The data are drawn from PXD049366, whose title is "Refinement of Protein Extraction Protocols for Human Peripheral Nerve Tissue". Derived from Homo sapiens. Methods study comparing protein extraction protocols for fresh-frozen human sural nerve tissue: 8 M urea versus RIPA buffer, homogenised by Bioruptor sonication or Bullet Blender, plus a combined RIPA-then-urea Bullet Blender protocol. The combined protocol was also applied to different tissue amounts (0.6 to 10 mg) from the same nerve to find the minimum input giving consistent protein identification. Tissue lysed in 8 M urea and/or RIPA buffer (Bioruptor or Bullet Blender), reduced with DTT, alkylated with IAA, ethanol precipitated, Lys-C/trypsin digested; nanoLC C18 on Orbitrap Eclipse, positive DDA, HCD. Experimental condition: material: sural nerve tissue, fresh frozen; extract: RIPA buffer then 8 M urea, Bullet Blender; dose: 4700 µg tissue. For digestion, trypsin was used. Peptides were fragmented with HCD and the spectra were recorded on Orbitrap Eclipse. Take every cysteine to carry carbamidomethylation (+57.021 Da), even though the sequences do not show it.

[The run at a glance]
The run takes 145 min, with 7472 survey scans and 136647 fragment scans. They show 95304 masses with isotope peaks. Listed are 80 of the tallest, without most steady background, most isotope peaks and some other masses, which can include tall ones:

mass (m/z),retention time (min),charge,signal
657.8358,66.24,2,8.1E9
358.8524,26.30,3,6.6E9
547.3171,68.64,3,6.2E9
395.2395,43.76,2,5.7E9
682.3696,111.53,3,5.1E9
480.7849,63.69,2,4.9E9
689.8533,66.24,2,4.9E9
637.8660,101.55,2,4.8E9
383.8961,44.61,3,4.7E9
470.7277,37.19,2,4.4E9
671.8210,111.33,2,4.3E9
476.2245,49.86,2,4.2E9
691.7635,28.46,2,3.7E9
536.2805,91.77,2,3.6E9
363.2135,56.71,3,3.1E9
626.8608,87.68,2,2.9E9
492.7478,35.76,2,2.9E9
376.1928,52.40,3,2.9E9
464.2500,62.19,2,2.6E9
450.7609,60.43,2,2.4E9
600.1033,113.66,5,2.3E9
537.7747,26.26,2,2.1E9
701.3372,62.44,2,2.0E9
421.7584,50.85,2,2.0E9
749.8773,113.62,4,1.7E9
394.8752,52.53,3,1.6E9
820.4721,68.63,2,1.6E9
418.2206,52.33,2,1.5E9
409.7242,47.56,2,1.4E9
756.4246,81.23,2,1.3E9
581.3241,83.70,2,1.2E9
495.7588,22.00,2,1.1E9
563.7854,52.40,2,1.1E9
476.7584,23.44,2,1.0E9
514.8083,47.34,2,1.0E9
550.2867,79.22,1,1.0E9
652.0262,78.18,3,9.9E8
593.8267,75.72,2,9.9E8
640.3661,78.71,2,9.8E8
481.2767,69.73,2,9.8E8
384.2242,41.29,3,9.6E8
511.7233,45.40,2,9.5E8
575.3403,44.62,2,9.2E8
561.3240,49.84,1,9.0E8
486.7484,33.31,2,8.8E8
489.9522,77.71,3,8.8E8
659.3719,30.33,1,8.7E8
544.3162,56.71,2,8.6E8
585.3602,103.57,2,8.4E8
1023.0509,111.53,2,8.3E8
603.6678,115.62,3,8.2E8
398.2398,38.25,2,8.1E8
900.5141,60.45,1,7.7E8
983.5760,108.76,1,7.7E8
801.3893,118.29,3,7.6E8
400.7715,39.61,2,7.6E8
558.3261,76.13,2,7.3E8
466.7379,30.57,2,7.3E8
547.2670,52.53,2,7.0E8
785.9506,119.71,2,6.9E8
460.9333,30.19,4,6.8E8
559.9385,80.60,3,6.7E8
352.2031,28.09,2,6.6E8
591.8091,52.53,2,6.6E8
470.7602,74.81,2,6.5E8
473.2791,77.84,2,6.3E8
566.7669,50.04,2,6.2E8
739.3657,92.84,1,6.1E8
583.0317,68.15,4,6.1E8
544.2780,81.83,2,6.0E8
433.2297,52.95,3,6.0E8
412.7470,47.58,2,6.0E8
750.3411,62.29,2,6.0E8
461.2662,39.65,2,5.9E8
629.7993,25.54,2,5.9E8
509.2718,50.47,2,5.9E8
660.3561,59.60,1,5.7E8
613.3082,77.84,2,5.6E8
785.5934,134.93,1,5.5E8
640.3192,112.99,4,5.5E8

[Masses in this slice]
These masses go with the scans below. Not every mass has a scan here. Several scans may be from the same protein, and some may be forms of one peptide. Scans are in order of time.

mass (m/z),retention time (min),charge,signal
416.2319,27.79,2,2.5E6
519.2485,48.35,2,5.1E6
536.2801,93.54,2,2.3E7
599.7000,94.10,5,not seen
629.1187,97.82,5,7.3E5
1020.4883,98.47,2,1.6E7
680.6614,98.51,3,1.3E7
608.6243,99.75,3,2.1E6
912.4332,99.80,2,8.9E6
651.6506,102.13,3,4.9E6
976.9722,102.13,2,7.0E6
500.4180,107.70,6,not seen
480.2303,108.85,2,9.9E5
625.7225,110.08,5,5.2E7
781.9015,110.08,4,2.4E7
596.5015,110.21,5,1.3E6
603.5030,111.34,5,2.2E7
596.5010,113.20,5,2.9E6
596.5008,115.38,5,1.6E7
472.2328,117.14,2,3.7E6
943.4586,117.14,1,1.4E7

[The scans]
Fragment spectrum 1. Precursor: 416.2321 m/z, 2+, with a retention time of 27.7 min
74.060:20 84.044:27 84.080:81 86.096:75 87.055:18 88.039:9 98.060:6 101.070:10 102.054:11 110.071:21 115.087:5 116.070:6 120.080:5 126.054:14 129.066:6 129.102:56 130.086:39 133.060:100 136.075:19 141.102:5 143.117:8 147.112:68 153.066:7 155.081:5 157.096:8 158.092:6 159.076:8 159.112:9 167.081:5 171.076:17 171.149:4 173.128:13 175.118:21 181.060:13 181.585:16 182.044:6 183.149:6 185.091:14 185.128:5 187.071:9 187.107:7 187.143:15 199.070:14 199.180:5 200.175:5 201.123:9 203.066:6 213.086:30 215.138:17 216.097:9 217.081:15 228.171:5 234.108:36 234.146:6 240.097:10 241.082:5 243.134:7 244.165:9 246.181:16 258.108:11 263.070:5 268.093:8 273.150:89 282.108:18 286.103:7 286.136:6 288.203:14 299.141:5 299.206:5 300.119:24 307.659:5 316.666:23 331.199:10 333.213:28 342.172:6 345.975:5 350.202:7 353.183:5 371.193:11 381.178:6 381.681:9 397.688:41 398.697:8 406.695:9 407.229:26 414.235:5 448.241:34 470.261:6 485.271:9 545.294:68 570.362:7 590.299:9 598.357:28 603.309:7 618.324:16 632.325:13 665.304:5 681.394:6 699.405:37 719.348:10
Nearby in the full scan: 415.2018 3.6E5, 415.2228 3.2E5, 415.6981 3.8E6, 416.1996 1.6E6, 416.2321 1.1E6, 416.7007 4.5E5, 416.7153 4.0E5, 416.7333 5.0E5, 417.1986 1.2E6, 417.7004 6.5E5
Top hit: KVADALTN
Match confidence: confident, 98%
From: Hemoglobin subunit alpha (HBA1, P69905) (or a close relative)
Peak labels: [(133.060, "y1"), (234.108, "y2"), (228.171, "b2"), (299.206, "b3"), (414.235, "b4"), (485.271, "b5"), (598.357, "b6"), (699.405, "b7"), (350.202, "b7^2+"), (216.097, "y2-H2O"), (217.081, "y2-NH3"), (681.394, "b7-H2O"), (200.175, "a2"), (570.362, "a6"), (407.229, "p-H2O^2+"), (258.108, "internal ADA"), (371.193, "internal ADAL"), (74.060, "imm T"), (84.080, "imm K-NH3"), (86.096, "imm L/I"), (87.055, "imm N"), (88.039, "imm D")]

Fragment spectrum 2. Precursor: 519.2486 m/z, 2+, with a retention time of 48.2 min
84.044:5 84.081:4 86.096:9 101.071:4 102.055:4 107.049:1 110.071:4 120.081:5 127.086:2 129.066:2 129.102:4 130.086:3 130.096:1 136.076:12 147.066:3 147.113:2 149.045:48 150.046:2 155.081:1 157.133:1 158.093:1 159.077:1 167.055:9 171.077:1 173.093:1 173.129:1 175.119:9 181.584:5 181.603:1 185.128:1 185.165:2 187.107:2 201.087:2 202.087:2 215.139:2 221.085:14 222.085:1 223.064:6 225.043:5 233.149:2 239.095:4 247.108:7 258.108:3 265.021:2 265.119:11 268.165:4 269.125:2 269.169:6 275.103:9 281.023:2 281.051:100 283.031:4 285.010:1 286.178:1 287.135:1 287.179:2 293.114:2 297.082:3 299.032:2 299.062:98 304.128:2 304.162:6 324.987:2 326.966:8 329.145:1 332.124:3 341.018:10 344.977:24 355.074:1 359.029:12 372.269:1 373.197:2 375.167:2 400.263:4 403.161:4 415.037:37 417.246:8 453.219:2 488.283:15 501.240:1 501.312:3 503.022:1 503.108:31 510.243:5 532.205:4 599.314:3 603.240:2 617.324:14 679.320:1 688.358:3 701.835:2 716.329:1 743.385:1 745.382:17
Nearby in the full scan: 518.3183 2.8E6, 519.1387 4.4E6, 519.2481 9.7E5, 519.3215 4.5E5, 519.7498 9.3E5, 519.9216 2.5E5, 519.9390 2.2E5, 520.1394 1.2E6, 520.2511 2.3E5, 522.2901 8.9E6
Top hit: EYGAEALER
Match confidence: confident, 99%
From: Hemoglobin subunit alpha (HBA1, P69905) (or a close relative)
Peak labels: [(175.119, "y1"), (304.162, "y2"), (417.246, "y3"), (488.283, "y4"), (617.324, "y5"), (688.358, "y6"), (745.382, "y7"), (373.197, "y7^2+"), (293.114, "b2"), (158.093, "y1-NH3"), (287.135, "y2-NH3"), (599.314, "y5-H2O"), (275.103, "b2-H2O"), (332.124, "b3-H2O"), (403.161, "b4-H2O"), (532.205, "b5-H2O"), (603.240, "b6-H2O"), (716.329, "b7-H2O"), (102.055, "a1"), (265.119, "a2"), (510.243, "p-H2O^2+"), (258.108, "internal GAE"), (329.145, "internal GAEA"), (84.044, "imm E-H2O"), (86.096, "imm L/I"), (136.076, "imm Y")]

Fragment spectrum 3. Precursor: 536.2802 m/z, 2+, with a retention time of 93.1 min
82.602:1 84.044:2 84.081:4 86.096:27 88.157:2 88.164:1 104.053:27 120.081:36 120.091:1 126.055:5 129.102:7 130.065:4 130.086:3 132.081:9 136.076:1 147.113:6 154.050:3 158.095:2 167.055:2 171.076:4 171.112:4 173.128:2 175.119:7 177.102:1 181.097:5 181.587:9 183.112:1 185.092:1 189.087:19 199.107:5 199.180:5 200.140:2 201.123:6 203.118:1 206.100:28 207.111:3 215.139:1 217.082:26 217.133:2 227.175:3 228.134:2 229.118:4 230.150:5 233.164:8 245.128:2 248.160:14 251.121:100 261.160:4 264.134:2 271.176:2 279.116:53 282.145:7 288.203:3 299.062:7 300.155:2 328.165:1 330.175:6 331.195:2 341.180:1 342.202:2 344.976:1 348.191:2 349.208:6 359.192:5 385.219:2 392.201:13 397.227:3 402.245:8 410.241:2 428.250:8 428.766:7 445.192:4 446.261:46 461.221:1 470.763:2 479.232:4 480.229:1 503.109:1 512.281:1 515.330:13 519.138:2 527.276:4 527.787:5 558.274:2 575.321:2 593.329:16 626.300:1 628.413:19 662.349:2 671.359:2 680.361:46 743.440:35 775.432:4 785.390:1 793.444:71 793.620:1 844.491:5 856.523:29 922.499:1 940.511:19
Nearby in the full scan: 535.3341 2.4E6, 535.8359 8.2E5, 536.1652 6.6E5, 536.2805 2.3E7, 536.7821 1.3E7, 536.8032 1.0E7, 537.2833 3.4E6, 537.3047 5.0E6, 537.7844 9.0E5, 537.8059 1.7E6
Top hit: MFLSFPTTK
Match confidence: confident, 99%
From: Hemoglobin subunit alpha (HBA1, P69905) (or a close relative)
Peak labels: [(147.113, "y1"), (248.160, "y2"), (349.208, "y3"), (446.261, "y4"), (593.329, "y5"), (680.361, "y6"), (793.444, "y7"), (397.227, "y7^2+"), (940.511, "y8"), (470.763, "y8^2+"), (279.116, "b2"), (392.201, "b3"), (479.232, "b4"), (626.300, "b5"), (129.102, "y1-H2O"), (130.086, "y1-NH3"), (230.150, "y2-H2O"), (331.195, "y3-H2O"), (428.250, "y4-H2O"), (575.321, "y5-H2O"), (662.349, "y6-H2O"), (775.432, "y7-H2O"), (922.499, "y8-H2O"), (461.221, "b4-H2O"), (251.121, "a2"), (527.276, "p-H2O^2+"), (171.112, "internal PT-CO"), (173.128, "internal LS-CO"), (181.097, "internal PT-H2O"), (183.112, "internal LS-H2O"), (199.107, "internal PT"), (201.123, "internal LS"), (217.133, "internal FP-CO"), (233.164, "internal FL-CO"), (245.128, "internal FP"), (261.160, "internal FL"), (282.145, "internal PTT-H2O"), (300.155, "internal PTT"), (348.191, "internal FLS"), (84.081, "imm K-NH3"), (86.096, "imm L/I"), (104.053, "imm M"), (120.081, "imm F")]

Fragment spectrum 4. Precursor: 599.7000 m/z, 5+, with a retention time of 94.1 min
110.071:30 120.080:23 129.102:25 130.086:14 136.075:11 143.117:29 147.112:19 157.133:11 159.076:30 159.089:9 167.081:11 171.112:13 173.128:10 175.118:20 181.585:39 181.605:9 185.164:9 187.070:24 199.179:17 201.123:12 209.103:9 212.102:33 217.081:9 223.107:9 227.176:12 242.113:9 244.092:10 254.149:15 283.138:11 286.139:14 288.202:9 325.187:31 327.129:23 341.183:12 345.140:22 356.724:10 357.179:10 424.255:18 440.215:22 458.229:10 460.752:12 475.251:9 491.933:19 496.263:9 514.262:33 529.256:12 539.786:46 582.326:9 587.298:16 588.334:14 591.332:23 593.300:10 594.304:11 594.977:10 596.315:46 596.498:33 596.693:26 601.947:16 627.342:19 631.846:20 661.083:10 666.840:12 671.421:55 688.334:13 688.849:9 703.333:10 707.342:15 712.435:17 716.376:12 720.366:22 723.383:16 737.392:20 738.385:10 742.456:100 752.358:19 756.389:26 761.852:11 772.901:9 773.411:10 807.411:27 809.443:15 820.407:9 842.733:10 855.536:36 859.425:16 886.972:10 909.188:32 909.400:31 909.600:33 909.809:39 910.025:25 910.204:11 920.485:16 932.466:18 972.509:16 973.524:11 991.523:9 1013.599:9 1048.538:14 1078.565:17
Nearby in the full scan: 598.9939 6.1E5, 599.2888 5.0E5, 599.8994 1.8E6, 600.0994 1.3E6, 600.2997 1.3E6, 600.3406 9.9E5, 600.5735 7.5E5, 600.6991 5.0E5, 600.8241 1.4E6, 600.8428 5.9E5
Top hit: VADALTNAVAHVDD(-h2o)M(ox)PNALSALSDLHAHK
Match confidence: unlikely, 30%
Lower-ranked matches: VADALTNAVAHVD(-h2o)DM(ox)PNALSALSDLHAHK (unlikely, 5%)
From: Hemoglobin subunit alpha (HBA1, P69905) (or a close relative), if the peptide is right
Peak labels (first sequence): [(147.112, "y1"), (720.366, "y6"), (807.411, "y7"), (920.485, "y8"), (460.752, "y8^2+"), (991.523, "y9"), (496.263, "y9^2+"), (1078.565, "y10"), (539.786, "y10^2+"), (631.846, "y12^2+"), (737.392, "y14^2+"), (491.933, "y14^3+"), (859.425, "y16^2+"), (171.112, "b2"), (286.139, "b3"), (357.179, "b4"), (756.389, "b8"), (129.102, "y1-H2O"), (130.086, "y1-NH3"), (588.334, "y5-NH3"), (973.524, "y9-H2O"), (738.385, "b8-H2O"), (752.358, "b15-H2O^2+"), (143.117, "a2"), (283.138, "internal PNA"), (110.071, "imm H")]

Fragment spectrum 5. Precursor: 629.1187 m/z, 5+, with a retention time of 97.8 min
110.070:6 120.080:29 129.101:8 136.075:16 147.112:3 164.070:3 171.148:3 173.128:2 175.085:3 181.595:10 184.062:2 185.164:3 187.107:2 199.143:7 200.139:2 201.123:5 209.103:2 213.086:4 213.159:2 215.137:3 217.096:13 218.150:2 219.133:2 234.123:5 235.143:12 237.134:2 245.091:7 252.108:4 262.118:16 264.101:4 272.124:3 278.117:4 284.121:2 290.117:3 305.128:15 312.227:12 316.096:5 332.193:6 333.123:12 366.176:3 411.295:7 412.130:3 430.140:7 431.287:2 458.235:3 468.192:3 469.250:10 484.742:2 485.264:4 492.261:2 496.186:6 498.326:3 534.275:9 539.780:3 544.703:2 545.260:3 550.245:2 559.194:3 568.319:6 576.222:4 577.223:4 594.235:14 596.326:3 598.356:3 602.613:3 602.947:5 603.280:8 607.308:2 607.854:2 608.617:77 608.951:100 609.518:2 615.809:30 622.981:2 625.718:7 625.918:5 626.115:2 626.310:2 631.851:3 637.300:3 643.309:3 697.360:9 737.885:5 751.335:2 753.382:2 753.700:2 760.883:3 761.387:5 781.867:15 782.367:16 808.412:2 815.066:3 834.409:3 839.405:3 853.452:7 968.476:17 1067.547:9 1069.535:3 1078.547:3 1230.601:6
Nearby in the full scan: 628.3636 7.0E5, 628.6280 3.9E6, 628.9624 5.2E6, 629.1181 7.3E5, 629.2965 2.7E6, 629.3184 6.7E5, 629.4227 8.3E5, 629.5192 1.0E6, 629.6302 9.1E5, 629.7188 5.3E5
Top hit: KVADALTNAVAHVDDM(ox)PN(deam)ALSALSDLHAHK
Match confidence: unlikely, 25%
From: Hemoglobin subunit alpha (HBA1, P69905) (or a close relative), if the peptide is right
Peak labels: [(147.112, "y1"), (492.261, "y4"), (1078.547, "y10"), (539.780, "y10^2+"), (631.851, "y12^2+"), (737.885, "y14^2+"), (753.382, "y21^3+"), (815.066, "y23^3+"), (485.264, "b5"), (598.356, "b6"), (596.326, "b12^2+"), (469.250, "b14^3+"), (760.883, "b15^2+"), (834.409, "b16^2+"), (129.101, "y1-H2O"), (625.718, "p-NH3^5+"), (110.070, "imm H"), (625.918, "p-NH3^5+ iso1"), (626.115, "p-NH3^5+ iso2"), (626.310, "p-NH3^5+ iso3"), (761.387, "b15^2+ iso1")]

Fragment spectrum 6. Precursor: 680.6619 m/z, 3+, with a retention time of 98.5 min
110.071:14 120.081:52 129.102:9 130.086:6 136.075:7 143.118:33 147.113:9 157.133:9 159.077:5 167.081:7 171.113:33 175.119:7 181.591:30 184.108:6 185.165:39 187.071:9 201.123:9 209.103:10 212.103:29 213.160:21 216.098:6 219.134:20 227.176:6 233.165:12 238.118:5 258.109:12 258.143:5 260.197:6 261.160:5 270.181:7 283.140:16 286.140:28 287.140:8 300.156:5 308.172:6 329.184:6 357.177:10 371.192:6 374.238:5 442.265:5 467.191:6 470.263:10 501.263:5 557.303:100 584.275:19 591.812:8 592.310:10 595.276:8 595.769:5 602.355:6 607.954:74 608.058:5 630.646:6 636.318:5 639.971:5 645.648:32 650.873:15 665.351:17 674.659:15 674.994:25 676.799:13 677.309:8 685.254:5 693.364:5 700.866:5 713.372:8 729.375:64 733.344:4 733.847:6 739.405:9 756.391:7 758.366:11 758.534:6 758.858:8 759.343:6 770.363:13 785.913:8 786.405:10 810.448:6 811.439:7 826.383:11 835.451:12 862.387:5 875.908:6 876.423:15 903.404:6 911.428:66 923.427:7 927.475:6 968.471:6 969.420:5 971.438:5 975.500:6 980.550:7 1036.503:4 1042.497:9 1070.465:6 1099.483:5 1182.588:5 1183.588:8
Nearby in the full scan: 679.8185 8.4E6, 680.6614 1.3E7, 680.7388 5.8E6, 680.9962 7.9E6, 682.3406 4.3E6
Top hit: VADALTNAVAHVDDM(ox)PNALS
Match confidence: probable, 85%
From: Hemoglobin subunit alpha (HBA1, P69905) (or a close relative)
Peak labels: [(219.134, "y2"), (501.263, "y5"), (171.113, "b2"), (286.140, "b3"), (357.177, "b4"), (470.263, "b5"), (756.391, "b8"), (770.363, "b15^2+"), (875.908, "b17^2+"), (911.428, "b18^2+"), (201.123, "y2-H2O"), (143.118, "a2"), (258.143, "a3"), (329.184, "a4"), (442.265, "a5"), (674.659, "p-H2O^3+"), (674.994, "p-NH3^3+"), (258.109, "internal ADA"), (283.140, "internal PNA"), (300.156, "internal DAL"), (308.172, "internal VAH"), (371.192, "internal ADAL"), (467.191, "internal HVDD"), (110.071, "imm H")]

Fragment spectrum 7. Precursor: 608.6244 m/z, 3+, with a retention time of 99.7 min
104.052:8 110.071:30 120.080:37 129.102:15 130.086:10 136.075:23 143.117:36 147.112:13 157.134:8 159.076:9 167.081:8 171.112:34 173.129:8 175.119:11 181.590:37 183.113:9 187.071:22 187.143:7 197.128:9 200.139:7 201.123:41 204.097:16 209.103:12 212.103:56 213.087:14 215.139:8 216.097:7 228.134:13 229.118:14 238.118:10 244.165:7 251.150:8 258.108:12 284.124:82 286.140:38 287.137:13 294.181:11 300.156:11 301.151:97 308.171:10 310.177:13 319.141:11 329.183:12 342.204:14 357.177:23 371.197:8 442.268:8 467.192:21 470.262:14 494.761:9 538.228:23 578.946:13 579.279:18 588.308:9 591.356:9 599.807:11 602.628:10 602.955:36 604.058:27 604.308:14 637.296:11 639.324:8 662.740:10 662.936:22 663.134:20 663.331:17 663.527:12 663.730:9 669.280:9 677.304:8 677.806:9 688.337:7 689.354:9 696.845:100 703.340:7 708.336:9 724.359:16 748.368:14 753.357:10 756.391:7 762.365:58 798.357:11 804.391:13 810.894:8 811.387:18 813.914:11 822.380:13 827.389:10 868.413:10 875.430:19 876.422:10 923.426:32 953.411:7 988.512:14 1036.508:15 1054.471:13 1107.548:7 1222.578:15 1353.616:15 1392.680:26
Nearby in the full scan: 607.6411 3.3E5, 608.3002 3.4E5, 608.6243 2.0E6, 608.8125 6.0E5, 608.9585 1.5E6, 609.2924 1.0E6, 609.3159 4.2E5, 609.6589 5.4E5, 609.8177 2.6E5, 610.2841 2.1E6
Relative to scan 6, this peptide measures about 216.11 Da lighter. Shared peaks include scan 6's b2, b3, b4, b5 and b8.
Top hit: VADALTNAVAHVDDMPNA
Match confidence: confident, 99%
From: Hemoglobin subunit alpha (HBA1, P69905) (or a close relative)
Peak labels: [(204.097, "y2"), (301.151, "y3"), (677.806, "y13^2+"), (827.389, "y16^2+"), (171.112, "b2"), (286.140, "b3"), (357.177, "b4"), (470.262, "b5"), (756.391, "b8"), (639.324, "b13^2+"), (1392.680, "b14"), (696.845, "b14^2+"), (762.365, "b15^2+"), (810.894, "b16^2+"), (187.071, "y2-NH3"), (284.124, "y3-NH3"), (688.337, "b14-NH3^2+"), (753.357, "b15-H2O^2+"), (143.117, "a2"), (329.183, "a4"), (442.268, "a5"), (602.628, "p-H2O^3+"), (602.955, "p-NH3^3+"), (258.108, "internal ADA"), (287.137, "internal TNA"), (300.156, "internal DAL"), (308.171, "internal VAH"), (467.192, "internal HVDD"), (104.052, "imm M"), (110.071, "imm H")]

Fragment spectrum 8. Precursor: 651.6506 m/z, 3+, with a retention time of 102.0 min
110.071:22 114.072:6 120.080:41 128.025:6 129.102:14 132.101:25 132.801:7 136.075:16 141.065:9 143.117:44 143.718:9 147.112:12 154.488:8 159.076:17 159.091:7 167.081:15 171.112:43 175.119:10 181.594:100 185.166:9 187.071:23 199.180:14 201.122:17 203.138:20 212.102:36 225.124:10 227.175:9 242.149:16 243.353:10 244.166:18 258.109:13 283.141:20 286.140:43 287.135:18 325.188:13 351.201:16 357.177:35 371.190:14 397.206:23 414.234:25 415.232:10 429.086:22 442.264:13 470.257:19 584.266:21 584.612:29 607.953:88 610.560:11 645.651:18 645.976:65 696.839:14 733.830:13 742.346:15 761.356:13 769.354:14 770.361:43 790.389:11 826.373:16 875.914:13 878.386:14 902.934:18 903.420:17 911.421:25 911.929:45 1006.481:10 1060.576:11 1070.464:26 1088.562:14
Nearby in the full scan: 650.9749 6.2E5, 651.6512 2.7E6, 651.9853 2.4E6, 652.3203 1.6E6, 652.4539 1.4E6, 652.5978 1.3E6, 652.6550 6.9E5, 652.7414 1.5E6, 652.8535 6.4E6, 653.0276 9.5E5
Relative to scan 6, this peptide measures about 87.03 Da lighter. The peaks in common include scan 6's b2, b3, b4, b5, b15^2+, b17^2+ and b18^2+. Shifted by that mass: that scan's y2 to 132.101 (y1 here), y5 to 414.234 (y4 here).
Top hit: VADALTNAVAHVDDM(ox)PNAL
Match confidence: probable, 90%
From: Hemoglobin subunit alpha (HBA1, P69905) (or a close relative)
Peak labels: [(132.101, "y1"), (203.138, "y2"), (414.234, "y4"), (742.346, "y14^2+"), (171.112, "b2"), (286.140, "b3"), (357.177, "b4"), (470.257, "b5"), (696.839, "b14^2+"), (770.361, "b15^2+"), (875.914, "b17^2+"), (911.421, "b18^2+"), (397.206, "y4-NH3"), (733.830, "y14-NH3^2+"), (761.356, "b15-H2O^2+"), (143.117, "a2"), (442.264, "a5"), (645.651, "p-H2O^3+"), (645.976, "p-NH3^3+"), (242.149, "internal AVA"), (258.109, "internal ADA"), (283.141, "internal PNA"), (287.135, "internal TNA"), (371.190, "internal ADAL"), (110.071, "imm H"), (911.929, "b18^2+ iso1")]

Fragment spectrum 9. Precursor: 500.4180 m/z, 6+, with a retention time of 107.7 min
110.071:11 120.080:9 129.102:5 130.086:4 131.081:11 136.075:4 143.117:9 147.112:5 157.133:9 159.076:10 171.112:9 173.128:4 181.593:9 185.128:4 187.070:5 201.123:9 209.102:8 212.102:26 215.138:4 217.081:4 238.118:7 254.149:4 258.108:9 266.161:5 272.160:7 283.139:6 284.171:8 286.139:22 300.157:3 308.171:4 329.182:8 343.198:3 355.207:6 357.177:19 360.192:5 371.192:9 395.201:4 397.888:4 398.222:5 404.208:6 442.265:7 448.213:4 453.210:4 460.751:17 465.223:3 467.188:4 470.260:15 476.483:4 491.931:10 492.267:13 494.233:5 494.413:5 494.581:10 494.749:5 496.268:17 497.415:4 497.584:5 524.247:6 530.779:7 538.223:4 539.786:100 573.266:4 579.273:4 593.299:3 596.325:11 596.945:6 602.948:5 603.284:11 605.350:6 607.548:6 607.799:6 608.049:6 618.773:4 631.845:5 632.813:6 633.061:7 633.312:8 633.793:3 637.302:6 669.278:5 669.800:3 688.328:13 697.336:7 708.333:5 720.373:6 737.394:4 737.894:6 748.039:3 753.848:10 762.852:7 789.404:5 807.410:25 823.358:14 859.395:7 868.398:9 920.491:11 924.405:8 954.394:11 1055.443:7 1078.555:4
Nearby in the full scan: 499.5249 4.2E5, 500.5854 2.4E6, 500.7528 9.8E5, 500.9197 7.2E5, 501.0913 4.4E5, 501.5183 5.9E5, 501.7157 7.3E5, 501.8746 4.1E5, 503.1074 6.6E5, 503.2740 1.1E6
Relative to scan 7, the neutral mass is about 1173.61 Da heavier. Shared peaks include that scan's b2, b3, b4 and b5.
Top hit: VADALTN(deam)AVAHVDDMPNALSALSDLHAHK
Match confidence: probable, 85%
From: Hemoglobin subunit alpha (HBA1, P69905) (or a close relative)
Peak labels: [(147.112, "y1"), (284.171, "y2"), (355.207, "y3"), (492.267, "y4"), (605.350, "y5"), (720.373, "y6"), (807.410, "y7"), (404.208, "y7^2+"), (920.491, "y8"), (460.751, "y8^2+"), (496.268, "y9^2+"), (1078.555, "y10"), (539.786, "y10^2+"), (360.192, "y10^3+"), (596.325, "y11^2+"), (397.888, "y11^3+"), (631.845, "y12^2+"), (737.394, "y14^2+"), (491.931, "y14^3+"), (171.112, "b2"), (286.139, "b3"), (357.177, "b4"), (470.260, "b5"), (697.336, "b14^2+"), (762.852, "b15^2+"), (868.398, "b17^2+"), (129.102, "y1-H2O"), (130.086, "y1-NH3"), (266.161, "y2-H2O"), (789.404, "y7-H2O"), (395.201, "y7-H2O^2+"), (530.779, "y10-H2O^2+"), (688.328, "b14-H2O^2+"), (753.848, "b15-H2O^2+"), (859.395, "b17-H2O^2+"), (143.117, "a2"), (329.182, "a4"), (442.265, "a5"), (497.415, "p-H2O^6+"), (497.584, "p-NH3^6+"), (131.081, "internal SA-CO"), (157.133, "internal AL-CO"), (159.076, "internal SA"), (173.128, "internal LS-CO"), (185.128, "internal AL"), (187.070, "internal AD"), (201.123, "internal LS"), (209.102, "internal AH"), (212.102, "internal PN"), (215.138, "internal LT"), (217.081, "internal TN(deam)"), (254.149, "internal ALS-H2O"), (258.108, "internal ADA"), (272.160, "internal ALS"), (283.139, "internal PNA"), (300.157, "internal DAL"), (308.171, "internal VAH"), (343.198, "internal ALSA"), (371.192, "internal ADAL"), (453.210, "internal SDLH"), (467.188, "internal HVDD"), (110.071, "imm H"), (398.222, "y11^3+ iso1"), (737.894, "y14^2+ iso1")]

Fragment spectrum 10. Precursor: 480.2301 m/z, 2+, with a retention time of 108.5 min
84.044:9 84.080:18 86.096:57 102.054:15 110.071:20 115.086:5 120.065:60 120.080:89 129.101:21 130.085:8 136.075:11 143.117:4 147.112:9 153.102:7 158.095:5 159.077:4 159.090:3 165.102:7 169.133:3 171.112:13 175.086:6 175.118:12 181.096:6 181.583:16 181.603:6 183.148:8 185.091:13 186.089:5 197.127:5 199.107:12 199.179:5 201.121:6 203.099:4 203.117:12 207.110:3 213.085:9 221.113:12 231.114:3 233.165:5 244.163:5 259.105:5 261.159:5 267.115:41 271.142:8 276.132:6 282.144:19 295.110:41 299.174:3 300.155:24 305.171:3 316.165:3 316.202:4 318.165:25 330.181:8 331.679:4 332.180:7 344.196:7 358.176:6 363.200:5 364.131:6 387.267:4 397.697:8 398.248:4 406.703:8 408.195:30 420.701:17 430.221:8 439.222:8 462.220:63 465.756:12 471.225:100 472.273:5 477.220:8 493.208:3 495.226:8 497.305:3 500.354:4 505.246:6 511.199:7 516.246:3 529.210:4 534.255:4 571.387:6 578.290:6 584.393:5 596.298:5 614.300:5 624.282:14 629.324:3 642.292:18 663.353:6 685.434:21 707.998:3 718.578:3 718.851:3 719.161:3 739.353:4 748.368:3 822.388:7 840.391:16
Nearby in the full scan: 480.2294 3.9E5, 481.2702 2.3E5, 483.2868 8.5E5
Top hit: M(ox)FLSFPTT
Match confidence: confident, 99%
From: Hemoglobin subunit alpha (HBA1, P69905) (or a close relative)
Peak labels: [(120.065, "y1"), (221.113, "y2"), (318.165, "y3"), (295.110, "b2"), (408.195, "b3"), (495.226, "b4"), (642.292, "b5"), (739.353, "b6"), (840.391, "b7"), (102.054, "y1-H2O"), (203.099, "y2-H2O"), (300.155, "y3-H2O"), (534.255, "y5-H2O"), (344.196, "b3-CH4SO"), (477.220, "b4-H2O"), (624.282, "b5-H2O"), (822.388, "b7-H2O"), (267.115, "a2"), (614.300, "a5"), (471.225, "p-H2O^2+"), (171.112, "internal PT-CO"), (181.096, "internal PT-H2O"), (199.107, "internal PT"), (201.121, "internal LS"), (233.165, "internal FL-CO"), (261.159, "internal FL"), (86.096, "imm L/I"), (120.080, "imm F")]

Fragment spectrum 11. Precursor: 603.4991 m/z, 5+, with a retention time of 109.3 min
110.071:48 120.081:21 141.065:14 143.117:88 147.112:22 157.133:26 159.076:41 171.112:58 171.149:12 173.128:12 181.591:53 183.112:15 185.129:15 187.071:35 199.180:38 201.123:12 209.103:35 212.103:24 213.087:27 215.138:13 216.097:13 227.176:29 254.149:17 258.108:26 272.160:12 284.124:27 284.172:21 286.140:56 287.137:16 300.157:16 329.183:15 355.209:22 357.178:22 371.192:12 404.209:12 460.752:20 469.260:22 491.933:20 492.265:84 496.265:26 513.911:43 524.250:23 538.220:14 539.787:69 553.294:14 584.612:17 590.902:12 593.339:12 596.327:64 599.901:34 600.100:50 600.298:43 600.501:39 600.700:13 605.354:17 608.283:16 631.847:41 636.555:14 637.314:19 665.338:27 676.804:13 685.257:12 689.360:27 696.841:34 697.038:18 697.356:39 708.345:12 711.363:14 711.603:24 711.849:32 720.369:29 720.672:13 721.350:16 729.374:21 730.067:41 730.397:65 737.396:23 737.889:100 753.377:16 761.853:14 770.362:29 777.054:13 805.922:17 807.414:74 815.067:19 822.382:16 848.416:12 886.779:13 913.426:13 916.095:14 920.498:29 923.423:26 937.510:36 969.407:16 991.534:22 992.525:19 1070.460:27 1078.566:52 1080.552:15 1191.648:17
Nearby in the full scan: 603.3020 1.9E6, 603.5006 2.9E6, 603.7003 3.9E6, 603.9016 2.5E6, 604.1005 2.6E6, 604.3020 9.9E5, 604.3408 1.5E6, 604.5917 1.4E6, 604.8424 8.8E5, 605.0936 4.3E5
Compared with scan 9, this peptide measures about 15.99 Da heavier. Recurring here: that scan's y7^2+, y8, y8^2+, y9^2+, y10, y10^2+, y11^2+ and y12^2+.
Top hit: VADALTNAVAHVDDM(ox)PN(deam)ALSALSDLHAHK
Match confidence: probable, 95%
From: Hemoglobin subunit alpha (HBA1, P69905) (or a close relative)
Peak labels: [(147.112, "y1"), (284.172, "y2"), (355.209, "y3"), (492.265, "y4"), (605.354, "y5"), (807.414, "y7"), (404.209, "y7^2+"), (920.498, "y8"), (460.752, "y8^2+"), (991.534, "y9"), (496.265, "y9^2+"), (1078.566, "y10"), (539.787, "y10^2+"), (1191.648, "y11"), (596.327, "y11^2+"), (631.847, "y12^2+"), (689.360, "y13^2+"), (737.889, "y14^2+"), (753.377, "y21^3+"), (777.054, "y22^3+"), (815.067, "y23^3+"), (171.112, "b2"), (286.140, "b3"), (357.178, "b4"), (696.841, "b14^2+"), (770.362, "b15^2+"), (729.374, "y14-NH3^2+"), (553.294, "b6-H2O"), (761.853, "b15-NH3^2+"), (143.117, "a2"), (329.183, "a4"), (599.901, "p-H2O^5+"), (600.100, "p-NH3^5+"), (141.065, "internal SA-H2O"), (157.133, "internal AL-CO"), (159.076, "internal SA"), (173.128, "internal LS-CO"), (183.112, "internal LS-H2O"), (185.129, "internal AL"), (187.071, "internal AD"), (201.123, "internal LS"), (209.103, "internal AH"), (213.087, "internal PN(deam)"), (215.138, "internal LT"), (216.097, "internal TN"), (254.149, "internal ALS-H2O"), (258.108, "internal ADA"), (272.160, "internal ALS"), (284.124, "internal PN(deam)A"), (287.137, "internal TNA"), (300.157, "internal DAL"), (371.192, "internal ADAL"), (110.071, "imm H"), (600.298, "p-NH3^5+ iso1"), (600.501, "p-NH3^5+ iso2"), (600.700, "p-NH3^5+ iso3")]

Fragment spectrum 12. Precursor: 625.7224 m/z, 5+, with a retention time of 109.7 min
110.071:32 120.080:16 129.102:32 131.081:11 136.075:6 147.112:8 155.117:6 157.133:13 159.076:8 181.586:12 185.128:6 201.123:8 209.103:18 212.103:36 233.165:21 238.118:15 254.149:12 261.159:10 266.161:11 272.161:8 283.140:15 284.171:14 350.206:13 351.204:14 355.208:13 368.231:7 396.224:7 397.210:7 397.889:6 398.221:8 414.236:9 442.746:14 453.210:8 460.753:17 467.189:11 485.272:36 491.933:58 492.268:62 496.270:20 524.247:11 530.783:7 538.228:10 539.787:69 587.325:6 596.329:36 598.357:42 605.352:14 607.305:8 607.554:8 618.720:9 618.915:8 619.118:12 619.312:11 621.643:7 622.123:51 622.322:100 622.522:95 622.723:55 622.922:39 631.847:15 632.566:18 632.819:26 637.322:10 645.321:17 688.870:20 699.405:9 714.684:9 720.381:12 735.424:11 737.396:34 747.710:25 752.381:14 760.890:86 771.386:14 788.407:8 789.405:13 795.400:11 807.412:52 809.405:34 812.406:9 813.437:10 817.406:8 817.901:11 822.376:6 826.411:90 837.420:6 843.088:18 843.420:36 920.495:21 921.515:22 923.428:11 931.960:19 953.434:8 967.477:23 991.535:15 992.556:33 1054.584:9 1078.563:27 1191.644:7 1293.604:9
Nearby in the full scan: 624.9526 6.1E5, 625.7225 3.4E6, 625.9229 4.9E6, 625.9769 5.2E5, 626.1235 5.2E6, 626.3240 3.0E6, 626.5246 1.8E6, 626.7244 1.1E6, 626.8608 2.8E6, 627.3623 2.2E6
Compared with scan 1, this peptide measures about 2293.13 Da heavier. Shared peaks include scan 1's b4, b5, b6, b7 and b7^2+.
Top hit: KVADALTNAVAHVDDMPNALSALSDLHAHK
Match confidence: confident, 99%
From: Hemoglobin subunit alpha (HBA1, P69905) (or a close relative)
Peak labels: [(147.112, "y1"), (284.171, "y2"), (355.208, "y3"), (492.268, "y4"), (605.352, "y5"), (720.381, "y6"), (807.412, "y7"), (920.495, "y8"), (460.753, "y8^2+"), (991.535, "y9"), (496.270, "y9^2+"), (1078.563, "y10"), (539.787, "y10^2+"), (631.847, "y12^2+"), (688.870, "y13^2+"), (737.396, "y14^2+"), (491.933, "y14^3+"), (714.684, "y20^3+"), (747.710, "y21^3+"), (771.386, "y22^3+"), (809.405, "y23^3+"), (843.088, "y24^3+"), (414.236, "b4"), (485.272, "b5"), (598.357, "b6"), (699.405, "b7"), (350.206, "b7^2+"), (442.746, "b9^2+"), (1054.584, "b11"), (1191.644, "b12"), (596.329, "b12^2+"), (397.889, "b12^3+"), (760.890, "b15^2+"), (826.411, "b16^2+"), (931.960, "b18^2+"), (621.643, "b18^3+"), (967.477, "b19^2+"), (645.321, "b19^3+"), (129.102, "y1-H2O"), (266.161, "y2-H2O"), (789.405, "y7-H2O"), (530.783, "y10-H2O^2+"), (396.224, "b4-H2O"), (397.210, "b4-NH3"), (398.221, "b8-H2O^2+"), (587.325, "b12-H2O^2+"), (752.381, "b15-NH3^2+"), (817.406, "b16-H2O^2+"), (817.901, "b16-NH3^2+"), (622.123, "p-H2O^5+"), (622.322, "p-NH3^5+"), (131.081, "internal SA-CO"), (157.133, "internal AL-CO"), (159.076, "internal SA"), (185.128, "internal AL"), (201.123, "internal LS"), (209.103, "internal AH"), (212.103, "internal PN"), (254.149, "internal ALS-H2O"), (272.161, "internal ALS"), (283.140, "internal PNA"), (453.210, "internal SDLH"), (467.189, "internal HVDD"), (110.071, "imm H"), (622.522, "p-NH3^5+ iso1"), (622.723, "p-NH3^5+ iso2"), (622.922, "p-NH3^5+ iso3"), (843.420, "y24^3+ iso1")]

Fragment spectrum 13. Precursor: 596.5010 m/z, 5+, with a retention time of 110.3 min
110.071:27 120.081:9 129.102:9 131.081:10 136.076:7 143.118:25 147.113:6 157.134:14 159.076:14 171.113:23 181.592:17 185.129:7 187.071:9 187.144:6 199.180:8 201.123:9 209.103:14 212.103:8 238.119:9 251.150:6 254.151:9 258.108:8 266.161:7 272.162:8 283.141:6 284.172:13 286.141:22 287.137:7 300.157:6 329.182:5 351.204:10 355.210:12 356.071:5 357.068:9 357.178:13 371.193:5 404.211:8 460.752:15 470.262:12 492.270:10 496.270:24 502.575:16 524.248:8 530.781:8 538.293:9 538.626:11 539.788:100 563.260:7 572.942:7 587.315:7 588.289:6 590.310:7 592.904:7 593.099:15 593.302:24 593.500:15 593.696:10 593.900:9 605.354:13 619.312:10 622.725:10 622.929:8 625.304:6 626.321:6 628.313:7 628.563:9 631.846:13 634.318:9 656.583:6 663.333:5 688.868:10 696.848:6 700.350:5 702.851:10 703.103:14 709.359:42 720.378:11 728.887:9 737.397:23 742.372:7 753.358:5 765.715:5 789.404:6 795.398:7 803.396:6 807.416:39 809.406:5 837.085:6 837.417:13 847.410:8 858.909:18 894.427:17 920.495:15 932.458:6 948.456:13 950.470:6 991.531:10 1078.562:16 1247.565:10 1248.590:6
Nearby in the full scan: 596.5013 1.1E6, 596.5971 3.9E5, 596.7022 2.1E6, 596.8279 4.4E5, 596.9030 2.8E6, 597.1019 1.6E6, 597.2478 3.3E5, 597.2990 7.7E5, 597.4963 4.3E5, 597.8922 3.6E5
Top hit: VADALTNAVAHVDD(-h2o)MPNALSALSDLHAHK
Match confidence: unlikely, 35%
Lower-ranked matches: VADALTNAVAHVD(-h2o)DMPNALSALSDLHAHK (unlikely, 35%); VADALT(-h2o)NAVAHVDDMPNALSALSDLHAHK (unlikely, 10%)
From: Hemoglobin subunit alpha (HBA1, P69905) (or a close relative)
Peak labels (first sequence): [(147.113, "y1"), (284.172, "y2"), (355.210, "y3"), (492.270, "y4"), (605.354, "y5"), (720.378, "y6"), (807.416, "y7"), (404.211, "y7^2+"), (920.495, "y8"), (460.752, "y8^2+"), (991.531, "y9"), (496.270, "y9^2+"), (1078.562, "y10"), (539.788, "y10^2+"), (631.846, "y12^2+"), (688.868, "y13^2+"), (737.397, "y14^2+"), (803.396, "y23^3+"), (837.085, "y24^3+"), (171.113, "b2"), (286.141, "b3"), (357.178, "b4"), (470.262, "b5"), (753.358, "b15^2+"), (858.909, "b17^2+"), (894.427, "b18^2+"), (129.102, "y1-H2O"), (266.161, "y2-H2O"), (789.404, "y7-H2O"), (530.781, "y10-H2O^2+"), (728.887, "y14-NH3^2+"), (143.118, "a2"), (329.182, "a4"), (592.904, "p-H2O^5+"), (593.099, "p-NH3^5+"), (131.081, "internal SA-CO"), (157.134, "internal AL-CO"), (159.076, "internal SA"), (185.129, "internal AL"), (187.071, "internal AD"), (201.123, "internal LS"), (209.103, "internal AH"), (212.103, "internal PN"), (251.150, "internal LH"), (254.151, "internal ALS-H2O"), (258.108, "internal ADA"), (272.162, "internal ALS"), (283.141, "internal PNA"), (287.137, "internal TNA"), (300.157, "internal DAL"), (371.193, "internal ADAL"), (110.071, "imm H"), (593.302, "p-NH3^5+ iso1"), (593.500, "p-NH3^5+ iso2"), (593.696, "p-NH3^5+ iso3"), (837.417, "y24^3+ iso1")]

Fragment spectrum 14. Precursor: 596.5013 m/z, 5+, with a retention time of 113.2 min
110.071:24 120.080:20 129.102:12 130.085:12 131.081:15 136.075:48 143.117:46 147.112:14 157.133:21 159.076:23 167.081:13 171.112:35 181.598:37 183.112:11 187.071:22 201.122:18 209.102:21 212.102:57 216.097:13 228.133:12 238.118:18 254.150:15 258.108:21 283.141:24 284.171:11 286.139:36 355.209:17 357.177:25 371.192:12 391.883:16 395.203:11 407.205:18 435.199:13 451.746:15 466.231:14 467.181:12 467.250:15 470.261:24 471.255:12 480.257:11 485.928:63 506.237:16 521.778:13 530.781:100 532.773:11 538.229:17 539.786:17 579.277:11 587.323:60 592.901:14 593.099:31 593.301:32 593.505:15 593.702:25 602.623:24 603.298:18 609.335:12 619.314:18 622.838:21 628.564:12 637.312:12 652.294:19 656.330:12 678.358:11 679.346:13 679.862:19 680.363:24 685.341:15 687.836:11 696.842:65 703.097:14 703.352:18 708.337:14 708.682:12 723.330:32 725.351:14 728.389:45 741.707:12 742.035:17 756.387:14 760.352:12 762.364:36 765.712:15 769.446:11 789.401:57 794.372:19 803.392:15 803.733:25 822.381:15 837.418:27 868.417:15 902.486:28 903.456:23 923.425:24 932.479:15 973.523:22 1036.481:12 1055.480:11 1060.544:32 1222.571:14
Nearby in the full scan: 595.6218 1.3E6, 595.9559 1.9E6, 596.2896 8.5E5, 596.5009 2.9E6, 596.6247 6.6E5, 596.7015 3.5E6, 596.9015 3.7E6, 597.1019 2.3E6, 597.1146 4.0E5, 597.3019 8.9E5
Against scan 9, the neutral mass is about 18.99 Da lighter. The peaks in common include scan 9's b2, b3, b4, b5, y1, y2 and y3.
Top hit: VADALTNAVAHVDDMPNALSALSD(-h2o)LHAHK
Match confidence: possible, 60%
Lower-ranked matches: VADALTNAVAHVDDMPNALSALS(-h2o)DLHAHK (unlikely, 25%)
From: Hemoglobin subunit alpha (HBA1, P69905) (or a close relative)
Peak labels (first sequence): [(147.112, "y1"), (284.171, "y2"), (355.209, "y3"), (789.401, "y7"), (395.203, "y7^2+"), (902.486, "y8"), (451.746, "y8^2+"), (973.523, "y9"), (1060.544, "y10"), (530.781, "y10^2+"), (587.323, "y11^2+"), (391.883, "y11^3+"), (622.838, "y12^2+"), (679.862, "y13^2+"), (728.389, "y14^2+"), (485.928, "y14^3+"), (708.682, "y20^3+"), (741.707, "y21^3+"), (803.392, "y23^3+"), (171.112, "b2"), (286.139, "b3"), (357.177, "b4"), (470.261, "b5"), (756.387, "b8"), (696.842, "b14^2+"), (762.364, "b15^2+"), (129.102, "y1-H2O"), (130.085, "y1-NH3"), (521.778, "y10-H2O^2+"), (687.836, "b14-H2O^2+"), (143.117, "a2"), (592.901, "p-H2O^5+"), (593.099, "p-NH3^5+"), (131.081, "internal SA-CO"), (159.076, "internal SA"), (183.112, "internal LS-H2O"), (187.071, "internal AD"), (201.122, "internal LS"), (209.102, "internal AH"), (212.102, "internal PN"), (216.097, "internal TN"), (258.108, "internal ADA"), (283.141, "internal PNA"), (371.192, "internal ADAL"), (435.199, "internal SD(-h2o)LH"), (110.071, "imm H"), (593.301, "p-NH3^5+ iso1"), (593.505, "p-NH3^5+ iso2"), (593.702, "p-NH3^5+ iso3"), (680.363, "y13^2+ iso1"), (742.035, "y21^3+ iso1"), (803.733, "y23^3+ iso1")]

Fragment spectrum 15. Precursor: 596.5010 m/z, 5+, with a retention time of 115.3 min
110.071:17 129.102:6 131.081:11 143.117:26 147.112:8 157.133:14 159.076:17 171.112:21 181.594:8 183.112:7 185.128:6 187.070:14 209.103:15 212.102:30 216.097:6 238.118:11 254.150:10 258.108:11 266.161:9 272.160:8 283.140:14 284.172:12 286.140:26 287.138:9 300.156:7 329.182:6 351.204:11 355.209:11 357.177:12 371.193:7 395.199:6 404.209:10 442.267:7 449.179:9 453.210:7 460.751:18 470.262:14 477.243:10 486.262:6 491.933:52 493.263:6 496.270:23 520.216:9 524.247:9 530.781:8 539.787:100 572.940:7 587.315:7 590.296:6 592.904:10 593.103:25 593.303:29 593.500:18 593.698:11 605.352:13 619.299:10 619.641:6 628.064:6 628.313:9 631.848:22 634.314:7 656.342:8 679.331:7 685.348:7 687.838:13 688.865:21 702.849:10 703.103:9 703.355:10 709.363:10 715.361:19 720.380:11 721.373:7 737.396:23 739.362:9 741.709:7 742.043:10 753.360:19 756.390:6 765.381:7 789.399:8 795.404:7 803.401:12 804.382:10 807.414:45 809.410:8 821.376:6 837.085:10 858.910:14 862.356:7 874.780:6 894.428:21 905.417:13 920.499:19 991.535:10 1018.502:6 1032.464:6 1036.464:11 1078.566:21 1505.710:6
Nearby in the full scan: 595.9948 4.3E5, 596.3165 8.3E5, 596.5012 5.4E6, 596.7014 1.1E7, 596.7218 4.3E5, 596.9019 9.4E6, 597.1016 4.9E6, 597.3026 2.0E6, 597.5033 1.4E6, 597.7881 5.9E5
Top hit: VADALTNAVAHVD(-h2o)DMPNALSALSDLHAHK
Match confidence: possible, 45%
Lower-ranked matches: VADALTNAVAHVDD(-h2o)MPNALSALSDLHAHK (possible, 45%)
From: Hemoglobin subunit alpha (HBA1, P69905) (or a close relative)
Peak labels (first sequence): [(147.112, "y1"), (284.172, "y2"), (355.209, "y3"), (605.352, "y5"), (720.380, "y6"), (807.414, "y7"), (404.209, "y7^2+"), (920.499, "y8"), (460.751, "y8^2+"), (991.535, "y9"), (496.270, "y9^2+"), (1078.566, "y10"), (539.787, "y10^2+"), (631.848, "y12^2+"), (688.865, "y13^2+"), (737.396, "y14^2+"), (491.933, "y14^3+"), (741.709, "y21^3+"), (765.381, "y22^3+"), (803.401, "y23^3+"), (837.085, "y24^3+"), (874.780, "y25^3+"), (171.112, "b2"), (286.140, "b3"), (357.177, "b4"), (470.262, "b5"), (685.348, "b7"), (756.390, "b8"), (687.838, "b14^2+"), (1505.710, "b15"), (753.360, "b15^2+"), (858.910, "b17^2+"), (894.428, "b18^2+"), (129.102, "y1-H2O"), (266.161, "y2-H2O"), (703.355, "y6-NH3"), (789.399, "y7-H2O"), (395.199, "y7-H2O^2+"), (530.781, "y10-H2O^2+"), (1018.502, "y19-NH3^2+"), (739.362, "b8-NH3"), (679.331, "b14-NH3^2+"), (143.117, "a2"), (329.182, "a4"), (442.267, "a5"), (592.904, "p-H2O^5+"), (593.103, "p-NH3^5+"), (131.081, "internal SA-CO"), (157.133, "internal AL-CO"), (159.076, "internal SA"), (185.128, "internal AL"), (187.070, "internal AD"), (209.103, "internal AH"), (212.102, "internal PN"), (216.097, "internal TN"), (254.150, "internal ALS-H2O"), (258.108, "internal ADA"), (272.160, "internal ALS"), (283.140, "internal PNA"), (287.138, "internal TNA"), (300.156, "internal DAL"), (371.193, "internal ADAL"), (449.179, "internal HVD(-h2o)D"), (453.210, "internal SDLH"), (110.071, "imm H"), (593.303, "p-NH3^5+ iso1"), (593.500, "p-NH3^5+ iso2"), (593.698, "p-NH3^5+ iso3"), (742.043, "y21^3+ iso1")]

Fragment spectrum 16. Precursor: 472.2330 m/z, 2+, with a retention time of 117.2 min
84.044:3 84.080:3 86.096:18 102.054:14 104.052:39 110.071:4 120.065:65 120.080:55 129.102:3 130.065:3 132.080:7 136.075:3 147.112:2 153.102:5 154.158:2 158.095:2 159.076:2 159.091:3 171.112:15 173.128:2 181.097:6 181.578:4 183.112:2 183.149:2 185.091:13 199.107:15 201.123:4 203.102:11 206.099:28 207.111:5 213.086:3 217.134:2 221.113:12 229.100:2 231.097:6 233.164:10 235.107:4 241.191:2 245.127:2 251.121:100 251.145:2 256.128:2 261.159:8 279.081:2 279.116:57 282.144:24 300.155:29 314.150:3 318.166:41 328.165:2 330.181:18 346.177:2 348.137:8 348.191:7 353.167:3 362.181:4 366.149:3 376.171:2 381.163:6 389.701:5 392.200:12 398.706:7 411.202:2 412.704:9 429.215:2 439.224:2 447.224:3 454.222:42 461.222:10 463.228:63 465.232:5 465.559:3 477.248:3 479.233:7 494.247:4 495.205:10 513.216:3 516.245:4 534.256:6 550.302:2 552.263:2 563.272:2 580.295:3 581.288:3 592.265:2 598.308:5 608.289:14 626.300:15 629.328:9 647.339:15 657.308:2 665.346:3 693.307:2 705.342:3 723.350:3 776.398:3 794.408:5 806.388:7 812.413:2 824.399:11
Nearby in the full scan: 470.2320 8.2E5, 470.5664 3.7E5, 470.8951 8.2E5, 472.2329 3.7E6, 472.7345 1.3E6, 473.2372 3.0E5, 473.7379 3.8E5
Relative to scan 10, the neutral mass is about 15.99 Da lighter. Recurring here: scan 10's y1, y2 and y3. Shifted by that mass: scan 10's b2 to 279.116, b3 to 392.200, b4 to 479.233, b5 to 626.300, b6 to 723.350.
Top hit: MFLSFPTT
Match confidence: confident, 99%
From: Hemoglobin subunit alpha (HBA1, P69905) (or a close relative)
Peak labels: [(120.065, "y1"), (221.113, "y2"), (318.166, "y3"), (465.232, "y4"), (552.263, "y5"), (665.346, "y6"), (812.413, "y7"), (279.116, "b2"), (392.200, "b3"), (479.233, "b4"), (626.300, "b5"), (723.350, "b6"), (824.399, "b7"), (102.054, "y1-H2O"), (203.102, "y2-H2O"), (300.155, "y3-H2O"), (447.224, "y4-H2O"), (534.256, "y5-H2O"), (647.339, "y6-H2O"), (794.408, "y7-H2O"), (461.222, "b4-H2O"), (608.289, "b5-H2O"), (705.342, "b6-H2O"), (806.388, "b7-H2O"), (251.121, "a2"), (598.308, "a5"), (463.228, "p-H2O^2+"), (171.112, "internal PT-CO"), (173.128, "internal LS-CO"), (181.097, "internal PT-H2O"), (183.112, "internal LS-H2O"), (199.107, "internal PT"), (201.123, "internal LS"), (207.111, "internal SF-CO"), (217.134, "internal FP-CO"), (233.164, "internal FL-CO"), (235.107, "internal SF"), (245.127, "internal FP"), (261.159, "internal FL"), (328.165, "internal FPT-H2O"), (330.181, "internal FLS-H2O"), (346.177, "internal FPT"), (348.191, "internal FLS"), (86.096, "imm L/I"), (104.052, "imm M"), (120.080, "imm F")]

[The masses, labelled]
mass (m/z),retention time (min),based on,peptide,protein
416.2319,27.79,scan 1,KVADALTN,HBA1 (or a close relative)
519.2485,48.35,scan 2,EYGAEALER,HBA1 (or a close relative)
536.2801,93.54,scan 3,MFLSFPTTK,HBA1 (or a close relative)
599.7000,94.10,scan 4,VADALTNAVAHVDD(-h2o)M(ox)PNALSALSDLHAHK (only a guess),"HBA1 (or a close relative), if the peptide is right"
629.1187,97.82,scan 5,KVADALTNAVAHVDDM(ox)PN(deam)ALSALSDLHAHK (only a guess),"HBA1 (or a close relative), if the peptide is right"
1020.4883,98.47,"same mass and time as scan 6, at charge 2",VADALTNAVAHVDDM(ox)PNALS,HBA1 (or a close relative)
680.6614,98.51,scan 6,VADALTNAVAHVDDM(ox)PNALS,HBA1 (or a close relative)
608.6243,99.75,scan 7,VADALTNAVAHVDDMPNA,HBA1 (or a close relative)
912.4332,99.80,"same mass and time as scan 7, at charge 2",VADALTNAVAHVDDMPNA,HBA1 (or a close relative)
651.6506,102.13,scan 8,VADALTNAVAHVDDM(ox)PNAL,HBA1 (or a close relative)
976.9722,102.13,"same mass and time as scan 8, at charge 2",VADALTNAVAHVDDM(ox)PNAL,HBA1 (or a close relative)
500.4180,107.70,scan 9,VADALTN(deam)AVAHVDDMPNALSALSDLHAHK,HBA1 (or a close relative)
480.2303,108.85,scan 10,M(ox)FLSFPTT,HBA1 (or a close relative)
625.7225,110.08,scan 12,KVADALTNAVAHVDDMPNALSALSDLHAHK,HBA1 (or a close relative)
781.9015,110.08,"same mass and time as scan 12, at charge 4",KVADALTNAVAHVDDMPNALSALSDLHAHK,HBA1 (or a close relative)
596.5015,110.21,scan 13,VADALTNAVAHVDD(-h2o)MPNALSALSDLHAHK (site uncertain),HBA1 (or a close relative)
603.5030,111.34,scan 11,VADALTNAVAHVDDM(ox)PN(deam)ALSALSDLHAHK,HBA1 (or a close relative)
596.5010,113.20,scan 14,VADALTNAVAHVDDMPNALSALSD(-h2o)LHAHK (site uncertain),HBA1 (or a close relative)
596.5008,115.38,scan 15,VADALTNAVAHVD(-h2o)DMPNALSALSDLHAHK (site uncertain),HBA1 (or a close relative)
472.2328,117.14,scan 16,MFLSFPTT,HBA1 (or a close relative)
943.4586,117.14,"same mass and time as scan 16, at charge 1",MFLSFPTT,HBA1 (or a close relative)

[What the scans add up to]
- Scans 1, 2, 3, 6, 7, 8, 9, 10, 11, 12, 13, 14, 15 and 16: 9 peptides of Hemoglobin subunit alpha (HBA1, P69905). These scans cover residues 24-41 and 62-91 of its 142 residues. Scans 4 and 5 may belong here too.